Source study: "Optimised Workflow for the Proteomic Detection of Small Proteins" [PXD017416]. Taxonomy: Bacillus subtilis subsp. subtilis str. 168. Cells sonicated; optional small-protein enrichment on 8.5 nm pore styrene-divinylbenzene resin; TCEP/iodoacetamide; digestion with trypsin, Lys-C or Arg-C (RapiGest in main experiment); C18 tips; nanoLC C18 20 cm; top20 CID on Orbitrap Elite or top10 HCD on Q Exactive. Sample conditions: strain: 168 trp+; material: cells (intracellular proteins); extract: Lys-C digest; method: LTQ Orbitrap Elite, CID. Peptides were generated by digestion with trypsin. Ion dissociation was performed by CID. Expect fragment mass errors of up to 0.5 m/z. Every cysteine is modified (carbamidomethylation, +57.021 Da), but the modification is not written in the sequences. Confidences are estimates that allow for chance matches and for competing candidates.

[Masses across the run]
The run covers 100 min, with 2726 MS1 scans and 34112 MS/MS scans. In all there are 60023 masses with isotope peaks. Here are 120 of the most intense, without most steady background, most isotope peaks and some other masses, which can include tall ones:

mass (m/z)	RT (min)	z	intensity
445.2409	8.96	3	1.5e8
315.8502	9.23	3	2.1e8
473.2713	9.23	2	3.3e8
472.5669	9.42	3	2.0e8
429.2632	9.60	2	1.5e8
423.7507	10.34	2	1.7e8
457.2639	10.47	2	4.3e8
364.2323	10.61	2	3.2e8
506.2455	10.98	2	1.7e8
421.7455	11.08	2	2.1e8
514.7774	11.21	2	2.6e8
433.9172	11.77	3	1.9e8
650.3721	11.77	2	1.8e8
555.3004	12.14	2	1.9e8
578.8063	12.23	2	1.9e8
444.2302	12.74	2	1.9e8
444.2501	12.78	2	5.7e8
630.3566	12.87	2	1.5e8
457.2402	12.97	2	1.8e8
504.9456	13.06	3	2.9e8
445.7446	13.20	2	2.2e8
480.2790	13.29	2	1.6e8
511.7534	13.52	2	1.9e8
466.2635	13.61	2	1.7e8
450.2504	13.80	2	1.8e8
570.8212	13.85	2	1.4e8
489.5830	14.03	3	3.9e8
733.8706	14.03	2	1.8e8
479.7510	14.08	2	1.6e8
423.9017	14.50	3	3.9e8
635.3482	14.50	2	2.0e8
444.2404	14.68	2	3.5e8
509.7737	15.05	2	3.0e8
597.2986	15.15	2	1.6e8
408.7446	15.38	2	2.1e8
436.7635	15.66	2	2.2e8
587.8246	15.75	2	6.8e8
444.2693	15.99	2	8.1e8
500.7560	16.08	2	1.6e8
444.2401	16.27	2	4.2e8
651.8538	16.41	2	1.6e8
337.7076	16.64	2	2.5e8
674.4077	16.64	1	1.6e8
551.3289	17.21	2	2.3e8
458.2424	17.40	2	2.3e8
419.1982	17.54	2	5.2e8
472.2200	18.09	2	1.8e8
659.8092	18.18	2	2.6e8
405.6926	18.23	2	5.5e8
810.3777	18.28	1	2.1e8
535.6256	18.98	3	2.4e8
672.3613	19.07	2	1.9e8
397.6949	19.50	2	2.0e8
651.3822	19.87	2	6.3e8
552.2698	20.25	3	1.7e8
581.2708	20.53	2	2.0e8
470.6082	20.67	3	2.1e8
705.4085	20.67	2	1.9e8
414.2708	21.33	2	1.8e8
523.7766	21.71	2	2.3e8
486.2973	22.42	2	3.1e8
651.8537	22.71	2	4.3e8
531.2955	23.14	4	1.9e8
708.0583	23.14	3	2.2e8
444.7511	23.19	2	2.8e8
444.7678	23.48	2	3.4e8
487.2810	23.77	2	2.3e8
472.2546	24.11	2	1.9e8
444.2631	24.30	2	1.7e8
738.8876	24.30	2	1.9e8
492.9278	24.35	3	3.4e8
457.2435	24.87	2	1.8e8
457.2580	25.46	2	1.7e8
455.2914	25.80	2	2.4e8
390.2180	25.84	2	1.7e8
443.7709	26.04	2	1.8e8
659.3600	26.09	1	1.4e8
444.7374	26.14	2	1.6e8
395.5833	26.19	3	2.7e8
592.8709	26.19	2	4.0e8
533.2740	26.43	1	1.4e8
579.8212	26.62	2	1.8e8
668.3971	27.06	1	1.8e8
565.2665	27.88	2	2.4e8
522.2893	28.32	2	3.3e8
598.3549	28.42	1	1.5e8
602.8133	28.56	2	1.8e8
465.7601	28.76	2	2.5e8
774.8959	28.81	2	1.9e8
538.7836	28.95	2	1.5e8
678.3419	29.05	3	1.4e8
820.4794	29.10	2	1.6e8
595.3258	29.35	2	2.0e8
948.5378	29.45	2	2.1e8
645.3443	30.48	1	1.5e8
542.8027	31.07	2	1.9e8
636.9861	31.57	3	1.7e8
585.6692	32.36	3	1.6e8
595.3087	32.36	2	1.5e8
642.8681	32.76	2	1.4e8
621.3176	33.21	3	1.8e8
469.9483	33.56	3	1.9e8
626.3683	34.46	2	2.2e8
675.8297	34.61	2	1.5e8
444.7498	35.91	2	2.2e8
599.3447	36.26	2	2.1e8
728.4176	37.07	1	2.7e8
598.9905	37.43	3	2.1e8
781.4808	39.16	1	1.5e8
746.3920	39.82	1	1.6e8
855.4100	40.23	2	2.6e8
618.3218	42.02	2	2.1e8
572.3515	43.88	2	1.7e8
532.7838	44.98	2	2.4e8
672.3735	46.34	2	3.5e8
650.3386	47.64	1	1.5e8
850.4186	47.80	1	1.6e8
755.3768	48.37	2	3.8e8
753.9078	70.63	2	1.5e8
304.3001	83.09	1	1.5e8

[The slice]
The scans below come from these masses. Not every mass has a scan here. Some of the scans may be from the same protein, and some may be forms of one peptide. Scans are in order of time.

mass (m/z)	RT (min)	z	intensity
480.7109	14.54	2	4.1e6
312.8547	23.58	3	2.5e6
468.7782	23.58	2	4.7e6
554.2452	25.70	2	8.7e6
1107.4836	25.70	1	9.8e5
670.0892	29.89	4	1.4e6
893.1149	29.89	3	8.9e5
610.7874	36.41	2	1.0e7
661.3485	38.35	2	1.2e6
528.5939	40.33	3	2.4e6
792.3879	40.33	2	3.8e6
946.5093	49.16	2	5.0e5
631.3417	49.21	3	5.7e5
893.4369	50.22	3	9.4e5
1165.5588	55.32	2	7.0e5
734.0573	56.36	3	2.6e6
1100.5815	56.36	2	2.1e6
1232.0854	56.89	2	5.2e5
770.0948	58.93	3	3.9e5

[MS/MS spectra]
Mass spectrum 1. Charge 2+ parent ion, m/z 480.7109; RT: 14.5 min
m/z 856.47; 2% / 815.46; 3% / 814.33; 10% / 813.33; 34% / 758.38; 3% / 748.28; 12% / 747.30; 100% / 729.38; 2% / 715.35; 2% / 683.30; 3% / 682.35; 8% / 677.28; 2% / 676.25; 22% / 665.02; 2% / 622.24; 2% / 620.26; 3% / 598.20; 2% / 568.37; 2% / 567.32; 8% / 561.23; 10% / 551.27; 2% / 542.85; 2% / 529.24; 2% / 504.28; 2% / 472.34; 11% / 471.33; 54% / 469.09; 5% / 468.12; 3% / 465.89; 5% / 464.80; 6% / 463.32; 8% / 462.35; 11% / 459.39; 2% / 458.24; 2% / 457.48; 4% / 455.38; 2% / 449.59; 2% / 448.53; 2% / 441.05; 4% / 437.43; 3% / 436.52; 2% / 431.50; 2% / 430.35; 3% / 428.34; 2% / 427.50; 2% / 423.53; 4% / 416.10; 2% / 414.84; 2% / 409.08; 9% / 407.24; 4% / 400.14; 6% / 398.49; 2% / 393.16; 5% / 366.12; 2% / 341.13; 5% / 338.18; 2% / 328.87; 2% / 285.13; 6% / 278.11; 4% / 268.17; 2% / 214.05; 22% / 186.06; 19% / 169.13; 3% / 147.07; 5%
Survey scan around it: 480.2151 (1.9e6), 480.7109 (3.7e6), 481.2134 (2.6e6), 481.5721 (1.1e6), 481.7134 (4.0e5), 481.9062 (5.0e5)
Call: NVADGYAHN [0.99]
Peaks accounted for: 747.30 -> y7; 471.33 -> precursor-H2O++; 676.25 -> y6; 214.05 -> b2; 186.06 -> a2; 748.28 -> y7 M+1; 561.23 -> y5; 285.13 -> b3; 400.14 -> b4; 341.13 -> y3; 620.26 -> b6; 677.28 -> y6 M+1; 504.28 -> y4

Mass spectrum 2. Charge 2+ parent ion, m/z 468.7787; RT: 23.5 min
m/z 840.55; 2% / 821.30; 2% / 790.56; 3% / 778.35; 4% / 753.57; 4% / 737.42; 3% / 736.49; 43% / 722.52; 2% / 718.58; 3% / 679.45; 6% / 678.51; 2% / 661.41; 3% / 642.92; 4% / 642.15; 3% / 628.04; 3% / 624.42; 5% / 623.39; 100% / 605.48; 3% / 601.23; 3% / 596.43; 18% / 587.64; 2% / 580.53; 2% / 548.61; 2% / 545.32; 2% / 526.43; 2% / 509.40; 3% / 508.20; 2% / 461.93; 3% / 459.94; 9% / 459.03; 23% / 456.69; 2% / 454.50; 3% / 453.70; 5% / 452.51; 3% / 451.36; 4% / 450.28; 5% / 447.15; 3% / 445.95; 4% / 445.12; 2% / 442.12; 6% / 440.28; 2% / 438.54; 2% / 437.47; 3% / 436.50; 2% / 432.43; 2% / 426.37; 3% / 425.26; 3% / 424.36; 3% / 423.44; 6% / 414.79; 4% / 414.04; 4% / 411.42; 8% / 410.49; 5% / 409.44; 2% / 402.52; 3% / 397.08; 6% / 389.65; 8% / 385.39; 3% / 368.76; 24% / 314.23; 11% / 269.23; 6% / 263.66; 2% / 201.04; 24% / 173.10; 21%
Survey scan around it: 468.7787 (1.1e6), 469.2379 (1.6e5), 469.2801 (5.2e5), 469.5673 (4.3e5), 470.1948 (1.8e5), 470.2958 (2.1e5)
Call: SLLPHLEK [0.99]
Peaks accounted for: 623.39 -> y5; 736.49 -> y6; 368.76 -> y6++; 201.04 -> b2; 173.10 -> a2; 314.23 -> b3; 411.42 -> b4; 624.42 -> y5 M+1; 790.56 -> b7; 737.42 -> y6 M+1; 661.41 -> b6; 605.48 -> y5-H2O; 526.43 -> y4

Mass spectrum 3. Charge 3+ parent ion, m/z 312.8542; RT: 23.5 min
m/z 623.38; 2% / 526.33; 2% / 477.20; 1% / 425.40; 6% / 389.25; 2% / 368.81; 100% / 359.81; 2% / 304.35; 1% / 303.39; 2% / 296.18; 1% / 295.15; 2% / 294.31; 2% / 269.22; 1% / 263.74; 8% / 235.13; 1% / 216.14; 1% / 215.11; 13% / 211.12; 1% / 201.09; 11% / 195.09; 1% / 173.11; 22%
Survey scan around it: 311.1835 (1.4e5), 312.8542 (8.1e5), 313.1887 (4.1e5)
Same neutral mass as scan 2, in a different charge state and at about the same time. The peaks in common include scan 2's b2, y4, y5 and y6++.
Call: SLLPHLEK [0.99]
Peaks accounted for: 368.81 -> y6++; 173.11 -> a2; 201.09 -> b2; 263.74 -> y4++; 425.40 -> y7++; 359.81 -> y6-H2O++; 623.38 -> y5; 303.39 -> y5-H2O++; 389.25 -> y3; 526.33 -> y4

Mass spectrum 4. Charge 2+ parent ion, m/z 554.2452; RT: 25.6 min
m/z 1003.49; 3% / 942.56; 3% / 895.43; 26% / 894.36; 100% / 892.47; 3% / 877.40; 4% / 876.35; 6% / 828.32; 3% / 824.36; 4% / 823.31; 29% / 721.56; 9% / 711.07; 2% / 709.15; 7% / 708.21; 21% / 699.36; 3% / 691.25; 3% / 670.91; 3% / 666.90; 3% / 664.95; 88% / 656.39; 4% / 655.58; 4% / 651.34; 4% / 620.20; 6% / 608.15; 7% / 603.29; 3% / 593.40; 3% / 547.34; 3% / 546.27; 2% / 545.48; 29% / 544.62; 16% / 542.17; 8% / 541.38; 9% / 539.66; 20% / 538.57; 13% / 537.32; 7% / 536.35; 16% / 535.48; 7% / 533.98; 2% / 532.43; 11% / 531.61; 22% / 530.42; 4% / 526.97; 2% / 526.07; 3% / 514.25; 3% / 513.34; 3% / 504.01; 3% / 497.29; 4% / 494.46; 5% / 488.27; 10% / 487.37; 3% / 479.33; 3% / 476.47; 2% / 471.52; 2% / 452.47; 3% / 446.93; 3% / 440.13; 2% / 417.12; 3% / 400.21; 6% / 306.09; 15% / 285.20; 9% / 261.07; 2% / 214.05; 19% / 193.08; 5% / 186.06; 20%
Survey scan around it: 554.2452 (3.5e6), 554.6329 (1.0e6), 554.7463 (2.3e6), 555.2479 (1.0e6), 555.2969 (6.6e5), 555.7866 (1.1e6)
Compared with scan 1, this peptide measures about 147.07 Da heavier. Recurring here: that scan's b2, b3 and b6. Moved by the same mass: that scan's y3 to 488.27 (y4 here), y4 to 651.34 (y5 here), y5 to 708.21 (y6 here), y6 to 823.31 (y7 here), y7 to 894.36 (y8 here).
Call: NVADGYAHNF [0.99]
Peaks accounted for: 894.36 -> y8; 545.48 -> precursor-H2O++; 823.31 -> y7; 895.43 -> y8 M+1; 708.21 -> y6; 186.06 -> a2; 214.05 -> b2; 488.27 -> y4; 285.20 -> b3; 709.15 -> y6 M+1; 620.20 -> b6; 876.35 -> y8-H2O; 824.36 -> y7 M+1; 651.34 -> y5; 417.12 -> y3; 603.29 -> b6-NH3; 828.32 -> b8; 942.56 -> b9; 440.13 -> b5-NH3

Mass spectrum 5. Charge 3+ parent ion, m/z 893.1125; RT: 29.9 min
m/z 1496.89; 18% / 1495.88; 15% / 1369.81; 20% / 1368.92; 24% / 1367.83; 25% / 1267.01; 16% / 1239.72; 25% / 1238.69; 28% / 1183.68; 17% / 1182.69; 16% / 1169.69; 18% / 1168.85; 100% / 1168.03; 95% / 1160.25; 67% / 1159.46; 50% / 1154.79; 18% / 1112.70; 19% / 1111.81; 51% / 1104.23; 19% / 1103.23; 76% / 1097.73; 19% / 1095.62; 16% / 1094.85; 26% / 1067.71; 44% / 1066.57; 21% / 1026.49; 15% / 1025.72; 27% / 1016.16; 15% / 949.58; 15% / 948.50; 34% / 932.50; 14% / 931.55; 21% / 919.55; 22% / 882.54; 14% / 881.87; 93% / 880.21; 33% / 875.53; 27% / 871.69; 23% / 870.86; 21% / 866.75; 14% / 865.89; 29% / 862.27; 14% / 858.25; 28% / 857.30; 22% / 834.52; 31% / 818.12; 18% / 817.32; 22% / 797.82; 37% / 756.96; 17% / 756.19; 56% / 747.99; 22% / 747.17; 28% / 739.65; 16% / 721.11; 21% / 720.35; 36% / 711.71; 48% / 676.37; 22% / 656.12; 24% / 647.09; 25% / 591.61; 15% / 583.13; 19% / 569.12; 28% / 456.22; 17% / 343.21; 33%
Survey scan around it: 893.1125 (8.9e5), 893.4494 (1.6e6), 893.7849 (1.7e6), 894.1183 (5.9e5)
Call: QSLRYGENPHQEATFYQTALPVK [0.99]
Peaks accounted for: 1168.03 -> b20++; 756.19 -> b13++; 1111.81 -> b19++; 720.35 -> b12++; 948.50 -> b8; 880.21 -> b15++; 343.21 -> y3; 834.52 -> b7; 865.89 -> y15++; 1238.69 -> y11; 1025.72 -> b17++; 1367.83 -> y12; 647.09 -> b11-H2O++; 1239.72 -> y11 M+1; 656.12 -> b11++; 1368.92 -> y12 M+1; 817.32 -> y14++ or b7-NH3; 919.55 -> y8; 1066.57 -> y9; 931.55 -> b8-NH3; 1496.89 -> y13 M+1; 456.22 -> y4; 1182.69 -> b10; 1495.88 -> y13; 949.58 -> b8 M+1; 932.50 -> b8-NH3 M+1

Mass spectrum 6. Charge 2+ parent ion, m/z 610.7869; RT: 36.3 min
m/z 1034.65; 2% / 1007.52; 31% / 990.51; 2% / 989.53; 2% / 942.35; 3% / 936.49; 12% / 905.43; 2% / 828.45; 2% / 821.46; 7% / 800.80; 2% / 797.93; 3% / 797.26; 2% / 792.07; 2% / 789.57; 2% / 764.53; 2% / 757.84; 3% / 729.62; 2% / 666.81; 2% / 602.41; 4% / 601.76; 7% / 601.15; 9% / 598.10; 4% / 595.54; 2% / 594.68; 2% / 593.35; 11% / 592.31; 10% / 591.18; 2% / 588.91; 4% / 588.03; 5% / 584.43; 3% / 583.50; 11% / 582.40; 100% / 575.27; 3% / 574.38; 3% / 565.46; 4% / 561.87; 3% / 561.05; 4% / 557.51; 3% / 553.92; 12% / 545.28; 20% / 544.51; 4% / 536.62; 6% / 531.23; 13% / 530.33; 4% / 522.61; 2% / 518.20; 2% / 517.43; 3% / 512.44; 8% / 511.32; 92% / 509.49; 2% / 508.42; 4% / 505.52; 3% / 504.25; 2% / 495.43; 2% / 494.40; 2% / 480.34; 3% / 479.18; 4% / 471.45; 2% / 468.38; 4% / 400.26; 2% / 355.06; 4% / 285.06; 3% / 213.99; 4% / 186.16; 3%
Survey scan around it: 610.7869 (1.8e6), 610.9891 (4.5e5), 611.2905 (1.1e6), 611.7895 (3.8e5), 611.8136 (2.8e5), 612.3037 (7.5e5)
Relative to scan 4, this peptide measures about 113.08 Da heavier. Recurring here: that scan's b8 and b9. Moved by the same mass: scan 4's y3 to 530.33 (y4 here), y4 to 601.15 (y5 here), y6 to 821.46 (y7 here), y7 to 936.49 (y8 here), y8 to 1007.52 (y9 here).
Call: NVADGYAHNFL [0.99]
Peaks accounted for: 1007.52 -> y9; 553.92 -> y10++; 936.49 -> y8; 592.31 -> a6; 601.15 -> y5; 821.46 -> y7; 530.33 -> y4; 186.16 -> a2; 942.35 -> b9; 400.26 -> b4; 990.51 -> y9-NH3; 828.45 -> b8

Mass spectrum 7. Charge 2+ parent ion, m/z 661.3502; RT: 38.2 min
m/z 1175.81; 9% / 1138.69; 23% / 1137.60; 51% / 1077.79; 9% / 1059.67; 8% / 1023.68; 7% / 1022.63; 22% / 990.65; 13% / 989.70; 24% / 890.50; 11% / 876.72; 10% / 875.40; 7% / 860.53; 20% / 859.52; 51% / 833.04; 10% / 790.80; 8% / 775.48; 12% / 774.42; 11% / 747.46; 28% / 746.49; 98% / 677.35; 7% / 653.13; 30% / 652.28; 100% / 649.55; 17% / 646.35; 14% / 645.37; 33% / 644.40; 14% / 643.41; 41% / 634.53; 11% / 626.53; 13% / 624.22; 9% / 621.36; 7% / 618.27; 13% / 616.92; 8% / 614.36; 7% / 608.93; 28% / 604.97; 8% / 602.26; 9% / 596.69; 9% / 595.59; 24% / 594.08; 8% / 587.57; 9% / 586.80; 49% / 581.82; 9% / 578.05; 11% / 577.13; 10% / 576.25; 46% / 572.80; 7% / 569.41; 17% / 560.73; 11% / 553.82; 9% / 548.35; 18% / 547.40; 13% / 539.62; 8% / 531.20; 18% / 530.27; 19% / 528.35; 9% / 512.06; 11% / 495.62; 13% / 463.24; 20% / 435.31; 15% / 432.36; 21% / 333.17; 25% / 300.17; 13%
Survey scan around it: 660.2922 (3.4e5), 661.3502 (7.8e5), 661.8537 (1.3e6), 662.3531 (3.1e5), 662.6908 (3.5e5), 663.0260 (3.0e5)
Call: IADYLTNVVGEK [0.99]
Peaks accounted for: 652.28 -> precursor-H2O++; 746.49 -> y7; 859.52 -> y8; 1137.60 -> y10; 576.25 -> b5; 645.37 -> y6; 747.46 -> y7 M+1; 333.17 -> y3; 989.70 -> b9; 1138.69 -> y10 M+1; 1022.63 -> y9; 432.36 -> y4; 463.24 -> b4; 860.53 -> y8 M+1; 548.35 -> a5; 569.41 -> y10++; 435.31 -> a4; 646.35 -> y6 M+1; 300.17 -> b3; 990.65 -> b9 M+1; 774.42 -> b7-NH3; 890.50 -> b8; 512.06 -> y9++; 577.13 -> b5 M+1; 1175.81 -> b11; 604.97 -> y11++; 1023.68 -> y9 M+1; 677.35 -> b6

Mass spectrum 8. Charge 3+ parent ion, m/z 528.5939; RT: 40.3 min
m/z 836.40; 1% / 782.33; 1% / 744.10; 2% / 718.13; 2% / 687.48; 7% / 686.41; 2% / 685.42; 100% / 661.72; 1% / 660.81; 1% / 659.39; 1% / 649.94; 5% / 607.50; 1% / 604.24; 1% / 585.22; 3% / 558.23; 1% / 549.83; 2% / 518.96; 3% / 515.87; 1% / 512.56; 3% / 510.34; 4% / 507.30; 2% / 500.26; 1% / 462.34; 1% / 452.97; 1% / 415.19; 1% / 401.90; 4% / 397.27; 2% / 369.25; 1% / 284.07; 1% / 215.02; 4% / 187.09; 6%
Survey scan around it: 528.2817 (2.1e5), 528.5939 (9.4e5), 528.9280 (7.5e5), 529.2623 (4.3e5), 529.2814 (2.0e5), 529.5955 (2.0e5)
Call: TIAEAFDRAFEADK [0.99]
Peaks accounted for: 685.42 -> y12++; 187.09 -> a2; 649.94 -> y11++; 215.02 -> b2; 585.22 -> y10++; 397.27 -> b4-H2O

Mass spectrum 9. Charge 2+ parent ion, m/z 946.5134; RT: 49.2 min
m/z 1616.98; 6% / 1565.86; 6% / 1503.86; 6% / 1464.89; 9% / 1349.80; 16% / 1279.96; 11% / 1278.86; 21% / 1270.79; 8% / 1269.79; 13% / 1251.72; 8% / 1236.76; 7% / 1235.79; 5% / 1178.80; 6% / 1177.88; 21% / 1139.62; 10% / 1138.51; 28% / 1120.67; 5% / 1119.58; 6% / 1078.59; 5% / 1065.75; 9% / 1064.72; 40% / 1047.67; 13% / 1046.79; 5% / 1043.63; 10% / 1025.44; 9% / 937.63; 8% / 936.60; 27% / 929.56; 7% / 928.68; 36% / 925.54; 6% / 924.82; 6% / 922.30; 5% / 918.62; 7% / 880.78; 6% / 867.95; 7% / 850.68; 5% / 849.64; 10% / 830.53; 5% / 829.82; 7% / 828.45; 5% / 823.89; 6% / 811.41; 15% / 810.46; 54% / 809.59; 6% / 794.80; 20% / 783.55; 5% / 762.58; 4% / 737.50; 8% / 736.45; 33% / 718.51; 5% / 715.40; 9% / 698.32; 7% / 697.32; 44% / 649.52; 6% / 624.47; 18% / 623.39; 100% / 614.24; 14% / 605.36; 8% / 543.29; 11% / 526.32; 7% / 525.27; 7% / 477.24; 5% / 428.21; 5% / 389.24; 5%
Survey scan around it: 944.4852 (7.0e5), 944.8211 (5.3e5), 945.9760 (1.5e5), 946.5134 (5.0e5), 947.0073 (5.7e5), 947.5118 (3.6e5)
Compared with scan 2, the neutral mass is about 955.47 Da heavier. Shared peaks include that scan's y5 and y6. Moved by the same mass: scan 2's b3 to 1269.79 (b13 here), b6 to 1616.98 (b16 here).
Call: [Delta:H(2)C(2)]-AGTATDATIQSLLPHLEK [0.85]; none of these [0.15]
Peaks accounted for: 623.39 -> y5; 810.46 -> b9-H2O; 697.32 -> b8-H2O; 1064.72 -> y9; 736.45 -> y6; 1138.51 -> b12-H2O; 936.60 -> y8; 1177.88 -> y10; 1278.86 -> y11; 624.47 -> y5 M+1; 1349.80 -> y12 or b14-NH3; 811.41 -> b9-H2O M+1; 614.24 -> b7; 1047.67 -> y9-NH3; 1269.79 -> b13; 1279.96 -> y11 M+1; 543.29 -> b6; 849.64 -> y7; 1043.63 -> b11; 1065.75 -> y9 M+1; 1464.89 -> y13; 715.40 -> b8; 1025.44 -> b11-H2O; 1270.79 -> b13 M+1; 605.36 -> y5-H2O; 1251.72 -> b13-H2O; 737.50 -> y6 M+1; 698.32 -> b8-H2O M+1; 525.27 -> b6-H2O; 918.62 -> y8-H2O; 1503.86 -> b15; 1178.80 -> y10 M+1; 1616.98 -> b16; 1565.86 -> y14; 850.68 -> y7 M+1; 783.55 -> y14++; 828.45 -> b9; 428.21 -> b5; 718.51 -> y6-H2O; 1046.79 -> y9-H2O; 389.24 -> y3

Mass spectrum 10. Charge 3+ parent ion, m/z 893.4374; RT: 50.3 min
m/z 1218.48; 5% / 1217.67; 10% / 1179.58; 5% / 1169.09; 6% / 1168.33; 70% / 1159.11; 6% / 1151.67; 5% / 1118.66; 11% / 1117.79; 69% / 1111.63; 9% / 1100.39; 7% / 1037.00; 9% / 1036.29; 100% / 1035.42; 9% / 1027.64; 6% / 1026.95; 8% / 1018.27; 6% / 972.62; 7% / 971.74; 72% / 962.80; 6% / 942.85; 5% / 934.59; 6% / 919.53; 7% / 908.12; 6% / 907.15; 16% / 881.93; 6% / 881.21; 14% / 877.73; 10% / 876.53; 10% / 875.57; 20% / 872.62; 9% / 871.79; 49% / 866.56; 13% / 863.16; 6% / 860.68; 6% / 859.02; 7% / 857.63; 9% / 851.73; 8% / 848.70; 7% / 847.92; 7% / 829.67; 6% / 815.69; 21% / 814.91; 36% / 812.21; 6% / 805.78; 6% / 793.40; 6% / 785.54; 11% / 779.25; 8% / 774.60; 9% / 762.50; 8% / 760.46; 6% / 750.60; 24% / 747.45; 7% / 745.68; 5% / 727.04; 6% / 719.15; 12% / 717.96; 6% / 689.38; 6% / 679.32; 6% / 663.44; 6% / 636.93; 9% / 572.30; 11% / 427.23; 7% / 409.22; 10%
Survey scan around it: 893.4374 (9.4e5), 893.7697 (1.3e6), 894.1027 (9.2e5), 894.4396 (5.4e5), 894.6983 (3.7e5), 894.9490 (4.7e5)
Call: EDVTYEEAIENIDIGGPGMLRAASK [0.90]
Peaks accounted for: 1036.29 -> y20++; 971.74 -> y19++; 1168.33 -> y22++; 1117.79 -> y21++; 871.79 -> y17++; 814.91 -> y16++; 750.60 -> y15++; 907.15 -> y18++; 719.15 -> b6-H2O; 1217.67 -> y23++; 636.93 -> y13++; 427.23 -> b4-H2O; 1179.58 -> b10

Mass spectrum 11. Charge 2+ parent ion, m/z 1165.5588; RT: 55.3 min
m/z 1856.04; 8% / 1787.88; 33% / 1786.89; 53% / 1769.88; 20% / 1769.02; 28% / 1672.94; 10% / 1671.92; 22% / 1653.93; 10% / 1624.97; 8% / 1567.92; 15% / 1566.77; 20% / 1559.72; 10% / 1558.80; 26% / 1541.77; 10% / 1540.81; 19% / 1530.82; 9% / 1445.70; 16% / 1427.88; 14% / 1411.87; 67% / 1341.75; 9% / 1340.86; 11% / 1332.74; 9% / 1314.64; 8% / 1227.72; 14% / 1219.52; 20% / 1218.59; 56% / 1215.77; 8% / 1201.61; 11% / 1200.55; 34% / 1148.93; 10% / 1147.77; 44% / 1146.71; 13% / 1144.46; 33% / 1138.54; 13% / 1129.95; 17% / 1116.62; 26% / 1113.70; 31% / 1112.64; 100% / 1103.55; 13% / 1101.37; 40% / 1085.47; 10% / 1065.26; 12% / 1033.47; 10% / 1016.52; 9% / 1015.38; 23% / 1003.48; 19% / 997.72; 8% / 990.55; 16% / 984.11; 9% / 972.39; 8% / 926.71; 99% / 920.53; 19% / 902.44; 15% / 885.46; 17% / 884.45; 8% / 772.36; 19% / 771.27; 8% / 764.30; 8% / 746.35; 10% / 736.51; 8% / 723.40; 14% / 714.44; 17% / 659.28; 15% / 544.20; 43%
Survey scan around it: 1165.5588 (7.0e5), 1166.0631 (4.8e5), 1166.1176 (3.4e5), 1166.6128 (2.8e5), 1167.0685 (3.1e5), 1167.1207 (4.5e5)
Call: EAYDREPELDNLLLDSYFK [0.99]
Peaks accounted for: 1112.64 -> y9; 926.71 -> y15++; 1218.59 -> b10; 1786.89 -> b15; 544.20 -> y4; 1101.37 -> y18++; 1200.55 -> b10-H2O; 1787.88 -> b15 M+1; 1113.70 -> y9 M+1; 1769.02 -> b15-H2O; 1558.80 -> b13; 1671.92 -> b14; 1219.52 -> b10 M+1; 1566.77 -> y13; 1540.81 -> b13-H2O; 772.36 -> y6; 885.46 -> y7; 1445.70 -> b12; 990.55 -> b8; 659.28 -> y5; 1567.92 -> y13 M+1; 1227.72 -> y10; 723.40 -> b12++; 1103.55 -> b9; 1340.86 -> y11; 1201.61 -> b10-H2O M+1; 1672.94 -> b14 M+1; 746.35 -> b6-H2O; 1085.47 -> b9-H2O; 1559.72 -> b13 M+1; 1653.93 -> b14-H2O; 1332.74 -> b11; 1530.82 -> a13; 1341.75 -> y11 M+1; 984.11 -> y16++; 972.39 -> b8-H2O; 1314.64 -> b11-H2O; 736.51 -> a6; 764.30 -> b6; 1856.04 -> b16-H2O

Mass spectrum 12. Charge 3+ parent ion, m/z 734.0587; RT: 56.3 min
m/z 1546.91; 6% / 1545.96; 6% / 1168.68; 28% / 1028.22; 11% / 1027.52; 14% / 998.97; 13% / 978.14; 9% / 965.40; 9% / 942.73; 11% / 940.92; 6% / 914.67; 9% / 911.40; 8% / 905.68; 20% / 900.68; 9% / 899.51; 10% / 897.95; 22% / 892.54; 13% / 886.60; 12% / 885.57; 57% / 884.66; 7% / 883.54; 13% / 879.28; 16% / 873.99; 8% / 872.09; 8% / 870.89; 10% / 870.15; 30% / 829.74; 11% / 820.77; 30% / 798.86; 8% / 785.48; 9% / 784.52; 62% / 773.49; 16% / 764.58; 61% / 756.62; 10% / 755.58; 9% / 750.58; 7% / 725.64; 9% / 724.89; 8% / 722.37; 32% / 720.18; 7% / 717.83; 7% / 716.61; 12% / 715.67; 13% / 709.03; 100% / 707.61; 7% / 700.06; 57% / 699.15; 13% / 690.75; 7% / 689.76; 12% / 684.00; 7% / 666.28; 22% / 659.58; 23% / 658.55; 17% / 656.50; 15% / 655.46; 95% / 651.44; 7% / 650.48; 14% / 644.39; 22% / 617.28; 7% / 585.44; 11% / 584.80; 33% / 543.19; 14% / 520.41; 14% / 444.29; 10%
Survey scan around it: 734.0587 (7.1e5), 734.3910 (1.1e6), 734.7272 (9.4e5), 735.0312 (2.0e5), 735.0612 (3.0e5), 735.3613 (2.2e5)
Call: DADAAVQIVREFTEPAAVAVK [0.99]
Peaks accounted for: 709.03 -> b13++ or y13++; 655.46 -> y7; 784.52 -> y8; 764.58 -> b14-H2O++; 700.06 -> b13-H2O++ or y13-H2O++; 885.57 -> y9; 584.80 -> b11++; 870.15 -> y16-H2O++; 1168.68 -> b11; 659.58 -> y12++; 905.68 -> y17-H2O++; 658.55 -> b12++; 773.49 -> b14++; 879.28 -> y16++; 656.50 -> y7 M+1; 543.19 -> b6; 1027.52 -> b20++; 520.41 -> b10++; 883.54 -> b9; 886.60 -> y9 M+1; 942.73 -> b18++; 829.74 -> y15++; 444.29 -> b5; 756.62 -> y14-H2O++; 785.48 -> y8 M+1; 914.67 -> y17++; 978.14 -> b19++; 884.66 -> b9 M+1; 1546.91 -> b14 M+1; 1545.96 -> b14

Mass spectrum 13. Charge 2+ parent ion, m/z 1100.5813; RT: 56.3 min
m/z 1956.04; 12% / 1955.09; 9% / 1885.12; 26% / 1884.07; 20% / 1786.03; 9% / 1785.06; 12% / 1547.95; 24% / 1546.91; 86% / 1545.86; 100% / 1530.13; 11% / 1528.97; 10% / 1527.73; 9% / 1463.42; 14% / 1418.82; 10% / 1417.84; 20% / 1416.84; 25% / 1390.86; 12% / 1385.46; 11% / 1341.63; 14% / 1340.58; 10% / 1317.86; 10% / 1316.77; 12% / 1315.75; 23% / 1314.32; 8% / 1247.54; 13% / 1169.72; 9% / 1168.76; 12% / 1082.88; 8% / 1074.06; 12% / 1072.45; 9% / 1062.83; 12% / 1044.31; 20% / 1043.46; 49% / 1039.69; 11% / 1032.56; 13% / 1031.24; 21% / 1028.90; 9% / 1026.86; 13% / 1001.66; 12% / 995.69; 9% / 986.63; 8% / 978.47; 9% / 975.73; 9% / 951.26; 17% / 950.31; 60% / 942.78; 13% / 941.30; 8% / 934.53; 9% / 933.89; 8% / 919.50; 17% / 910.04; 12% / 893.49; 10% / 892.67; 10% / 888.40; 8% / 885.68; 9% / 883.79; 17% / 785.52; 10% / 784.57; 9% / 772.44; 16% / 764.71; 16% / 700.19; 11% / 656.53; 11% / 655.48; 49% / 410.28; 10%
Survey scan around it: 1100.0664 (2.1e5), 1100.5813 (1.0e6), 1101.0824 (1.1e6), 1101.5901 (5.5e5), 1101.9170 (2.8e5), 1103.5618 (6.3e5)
The same neutral mass as scan 12, at another charge and at about the same time. Recurring here: that scan's b11, b14, b18++, y7, y8 and y9.
Call: DADAAVQIVREFTEPAAVAVK [0.99]
Peaks accounted for: 1545.86 -> b14; 1546.91 -> b14 M+1; 950.31 -> y18++; 1043.46 -> y20++; 655.48 -> y7; 1885.12 -> b18 M+1; 1416.84 -> y13 or b13; 1315.75 -> b12; 1884.07 -> b18; 942.78 -> b18++; 1032.56 -> y10; 1168.76 -> b11; 1316.77 -> b12 M+1; 1956.04 -> b19 M+1; 1785.06 -> b17; 1039.69 -> b10; 656.53 -> y7 M+1; 784.57 -> y8; 885.68 -> y9; 1786.03 -> b17 M+1; 1955.09 -> b19; 1169.72 -> b11 M+1; 1527.73 -> b14-H2O; 941.30 -> y18-H2O++

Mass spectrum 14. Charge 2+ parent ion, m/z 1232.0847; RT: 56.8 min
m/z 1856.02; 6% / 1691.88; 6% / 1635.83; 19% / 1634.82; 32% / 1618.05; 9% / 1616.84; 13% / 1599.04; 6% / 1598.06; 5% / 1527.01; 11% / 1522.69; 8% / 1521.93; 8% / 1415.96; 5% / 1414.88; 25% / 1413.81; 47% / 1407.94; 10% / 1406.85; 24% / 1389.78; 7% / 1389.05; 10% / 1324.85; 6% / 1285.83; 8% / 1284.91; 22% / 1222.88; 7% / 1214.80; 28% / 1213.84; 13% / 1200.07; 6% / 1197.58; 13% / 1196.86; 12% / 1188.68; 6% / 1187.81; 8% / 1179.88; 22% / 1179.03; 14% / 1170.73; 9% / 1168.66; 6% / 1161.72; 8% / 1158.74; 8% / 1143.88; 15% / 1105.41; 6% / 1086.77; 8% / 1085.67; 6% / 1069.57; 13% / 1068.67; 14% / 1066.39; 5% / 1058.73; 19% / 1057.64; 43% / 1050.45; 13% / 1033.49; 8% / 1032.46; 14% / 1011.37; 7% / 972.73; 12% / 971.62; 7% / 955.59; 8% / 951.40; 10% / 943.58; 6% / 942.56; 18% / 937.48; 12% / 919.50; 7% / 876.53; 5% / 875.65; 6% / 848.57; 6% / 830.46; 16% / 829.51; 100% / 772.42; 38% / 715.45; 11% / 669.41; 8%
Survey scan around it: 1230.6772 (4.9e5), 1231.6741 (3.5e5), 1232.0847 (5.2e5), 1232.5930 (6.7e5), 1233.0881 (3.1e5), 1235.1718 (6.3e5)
Call: EDVTYEEAIENIDIGGPGMLRAA [0.99]
Peaks accounted for: 829.51 -> y9; 1413.81 -> y14; 1057.64 -> y11; 772.42 -> y8; 1634.82 -> b14; 1414.88 -> y14 M+1; 1406.85 -> b12; 1284.91 -> y13; 1635.83 -> b14 M+1; 1058.73 -> y11 M+1; 942.56 -> y10; 830.46 -> y9 M+1; 1032.46 -> b9-H2O; 1050.45 -> b9; 1616.84 -> b14-H2O; 937.48 -> b8; 715.45 -> y7; 1527.01 -> y15; 1407.94 -> b12 M+1; 1170.73 -> y12; 1161.72 -> b10-H2O; 1521.93 -> b13; 1033.49 -> b9-H2O M+1; 1158.74 -> y22-H2O++; 1285.83 -> y13 M+1; 1187.81 -> b22++; 1389.78 -> b12-NH3; 919.50 -> b8-H2O; 1599.04 -> y16 M+1; 1691.88 -> b15; 943.58 -> y10 M+1; 1856.02 -> y18; 848.57 -> b7-H2O; 1598.06 -> y16

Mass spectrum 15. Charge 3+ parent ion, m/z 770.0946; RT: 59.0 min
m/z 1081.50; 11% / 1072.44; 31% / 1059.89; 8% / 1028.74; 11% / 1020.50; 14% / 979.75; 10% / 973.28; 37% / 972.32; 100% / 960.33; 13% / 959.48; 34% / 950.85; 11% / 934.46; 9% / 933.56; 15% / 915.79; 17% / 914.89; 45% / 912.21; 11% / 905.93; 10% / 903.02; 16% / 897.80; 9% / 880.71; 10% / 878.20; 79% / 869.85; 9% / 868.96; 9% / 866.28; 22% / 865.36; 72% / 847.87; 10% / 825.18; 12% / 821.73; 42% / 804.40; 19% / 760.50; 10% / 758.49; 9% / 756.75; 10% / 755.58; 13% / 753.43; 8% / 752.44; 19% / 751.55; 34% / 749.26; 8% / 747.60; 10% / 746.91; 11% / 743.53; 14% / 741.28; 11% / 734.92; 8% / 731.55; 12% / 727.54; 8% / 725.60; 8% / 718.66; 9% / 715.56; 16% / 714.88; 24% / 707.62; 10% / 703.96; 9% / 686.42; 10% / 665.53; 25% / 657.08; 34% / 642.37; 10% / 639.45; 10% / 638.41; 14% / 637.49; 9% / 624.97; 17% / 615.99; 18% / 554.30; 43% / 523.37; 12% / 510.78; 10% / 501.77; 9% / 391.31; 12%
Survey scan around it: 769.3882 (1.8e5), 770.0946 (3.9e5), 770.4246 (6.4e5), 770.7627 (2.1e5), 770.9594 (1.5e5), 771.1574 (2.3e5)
Call: INEHGIQPIDLVVVNLYPFK [0.75]; none of these [0.25]
Peaks accounted for: 878.20 -> b16++; 554.30 -> y4; 821.73 -> b15++; 959.48 -> b17++; 665.53 -> b12++; 714.88 -> b13++; 615.99 -> b11++; 391.31 -> y3; 1081.50 -> b19++; 979.75 -> y8; 501.77 -> b9++

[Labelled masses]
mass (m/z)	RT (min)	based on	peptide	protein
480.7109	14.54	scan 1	NVADGYAHN	rplI
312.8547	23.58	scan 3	SLLPHLEK	gndA
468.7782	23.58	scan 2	SLLPHLEK	gndA
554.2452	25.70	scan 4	NVADGYAHNF	rplI
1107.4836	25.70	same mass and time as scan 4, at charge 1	NVADGYAHNF	rplI
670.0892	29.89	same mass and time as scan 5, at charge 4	QSLRYGENPHQEATFYQTALPVK	purH
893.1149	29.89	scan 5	QSLRYGENPHQEATFYQTALPVK	purH
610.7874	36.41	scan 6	NVADGYAHNFL	rplI
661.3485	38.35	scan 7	IADYLTNVVGEK	purH
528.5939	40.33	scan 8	TIAEAFDRAFEADK	purH
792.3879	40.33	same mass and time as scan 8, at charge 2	TIAEAFDRAFEADK	purH
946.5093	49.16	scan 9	[Delta:H(2)C(2)]-AGTATDATIQSLLPHLEK	gndA
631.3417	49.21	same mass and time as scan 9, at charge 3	[Delta:H(2)C(2)]-AGTATDATIQSLLPHLEK	gndA
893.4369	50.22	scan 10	EDVTYEEAIENIDIGGPGMLRAASK	purH
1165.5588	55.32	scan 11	EAYDREPELDNLLLDSYFK	gndA
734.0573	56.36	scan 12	DADAAVQIVREFTEPAAVAVK	purH
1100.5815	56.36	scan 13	DADAAVQIVREFTEPAAVAVK	purH
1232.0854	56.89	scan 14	EDVTYEEAIENIDIGGPGMLRAA	purH
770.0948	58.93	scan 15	INEHGIQPIDLVVVNLYPFK (uncertain)	purH, if the peptide is right

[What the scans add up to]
- Scans 1, 4 and 6: 3 peptides of Large ribosomal subunit protein bL9 (rplI, P37437). These scans cover residues 20-30 of its 149 residues.
- Scans 2, 3, 9 and 11: 3 peptides of 6-phosphogluconate dehydrogenase, NADP(+)-dependent, decarboxylating (gndA, P80859). These scans cover residues 76-93 and 377-395 of its 469 residues.
- Scans 5, 7, 8, 10, 12, 13 and 14: 6 peptides of Bifunctional purine biosynthesis protein PurH (purH, P12048). These scans cover residues 113-137, 187-198, 211-233, 254-274 and 286-299 of its 512 residues. Scan 15 may belong here too.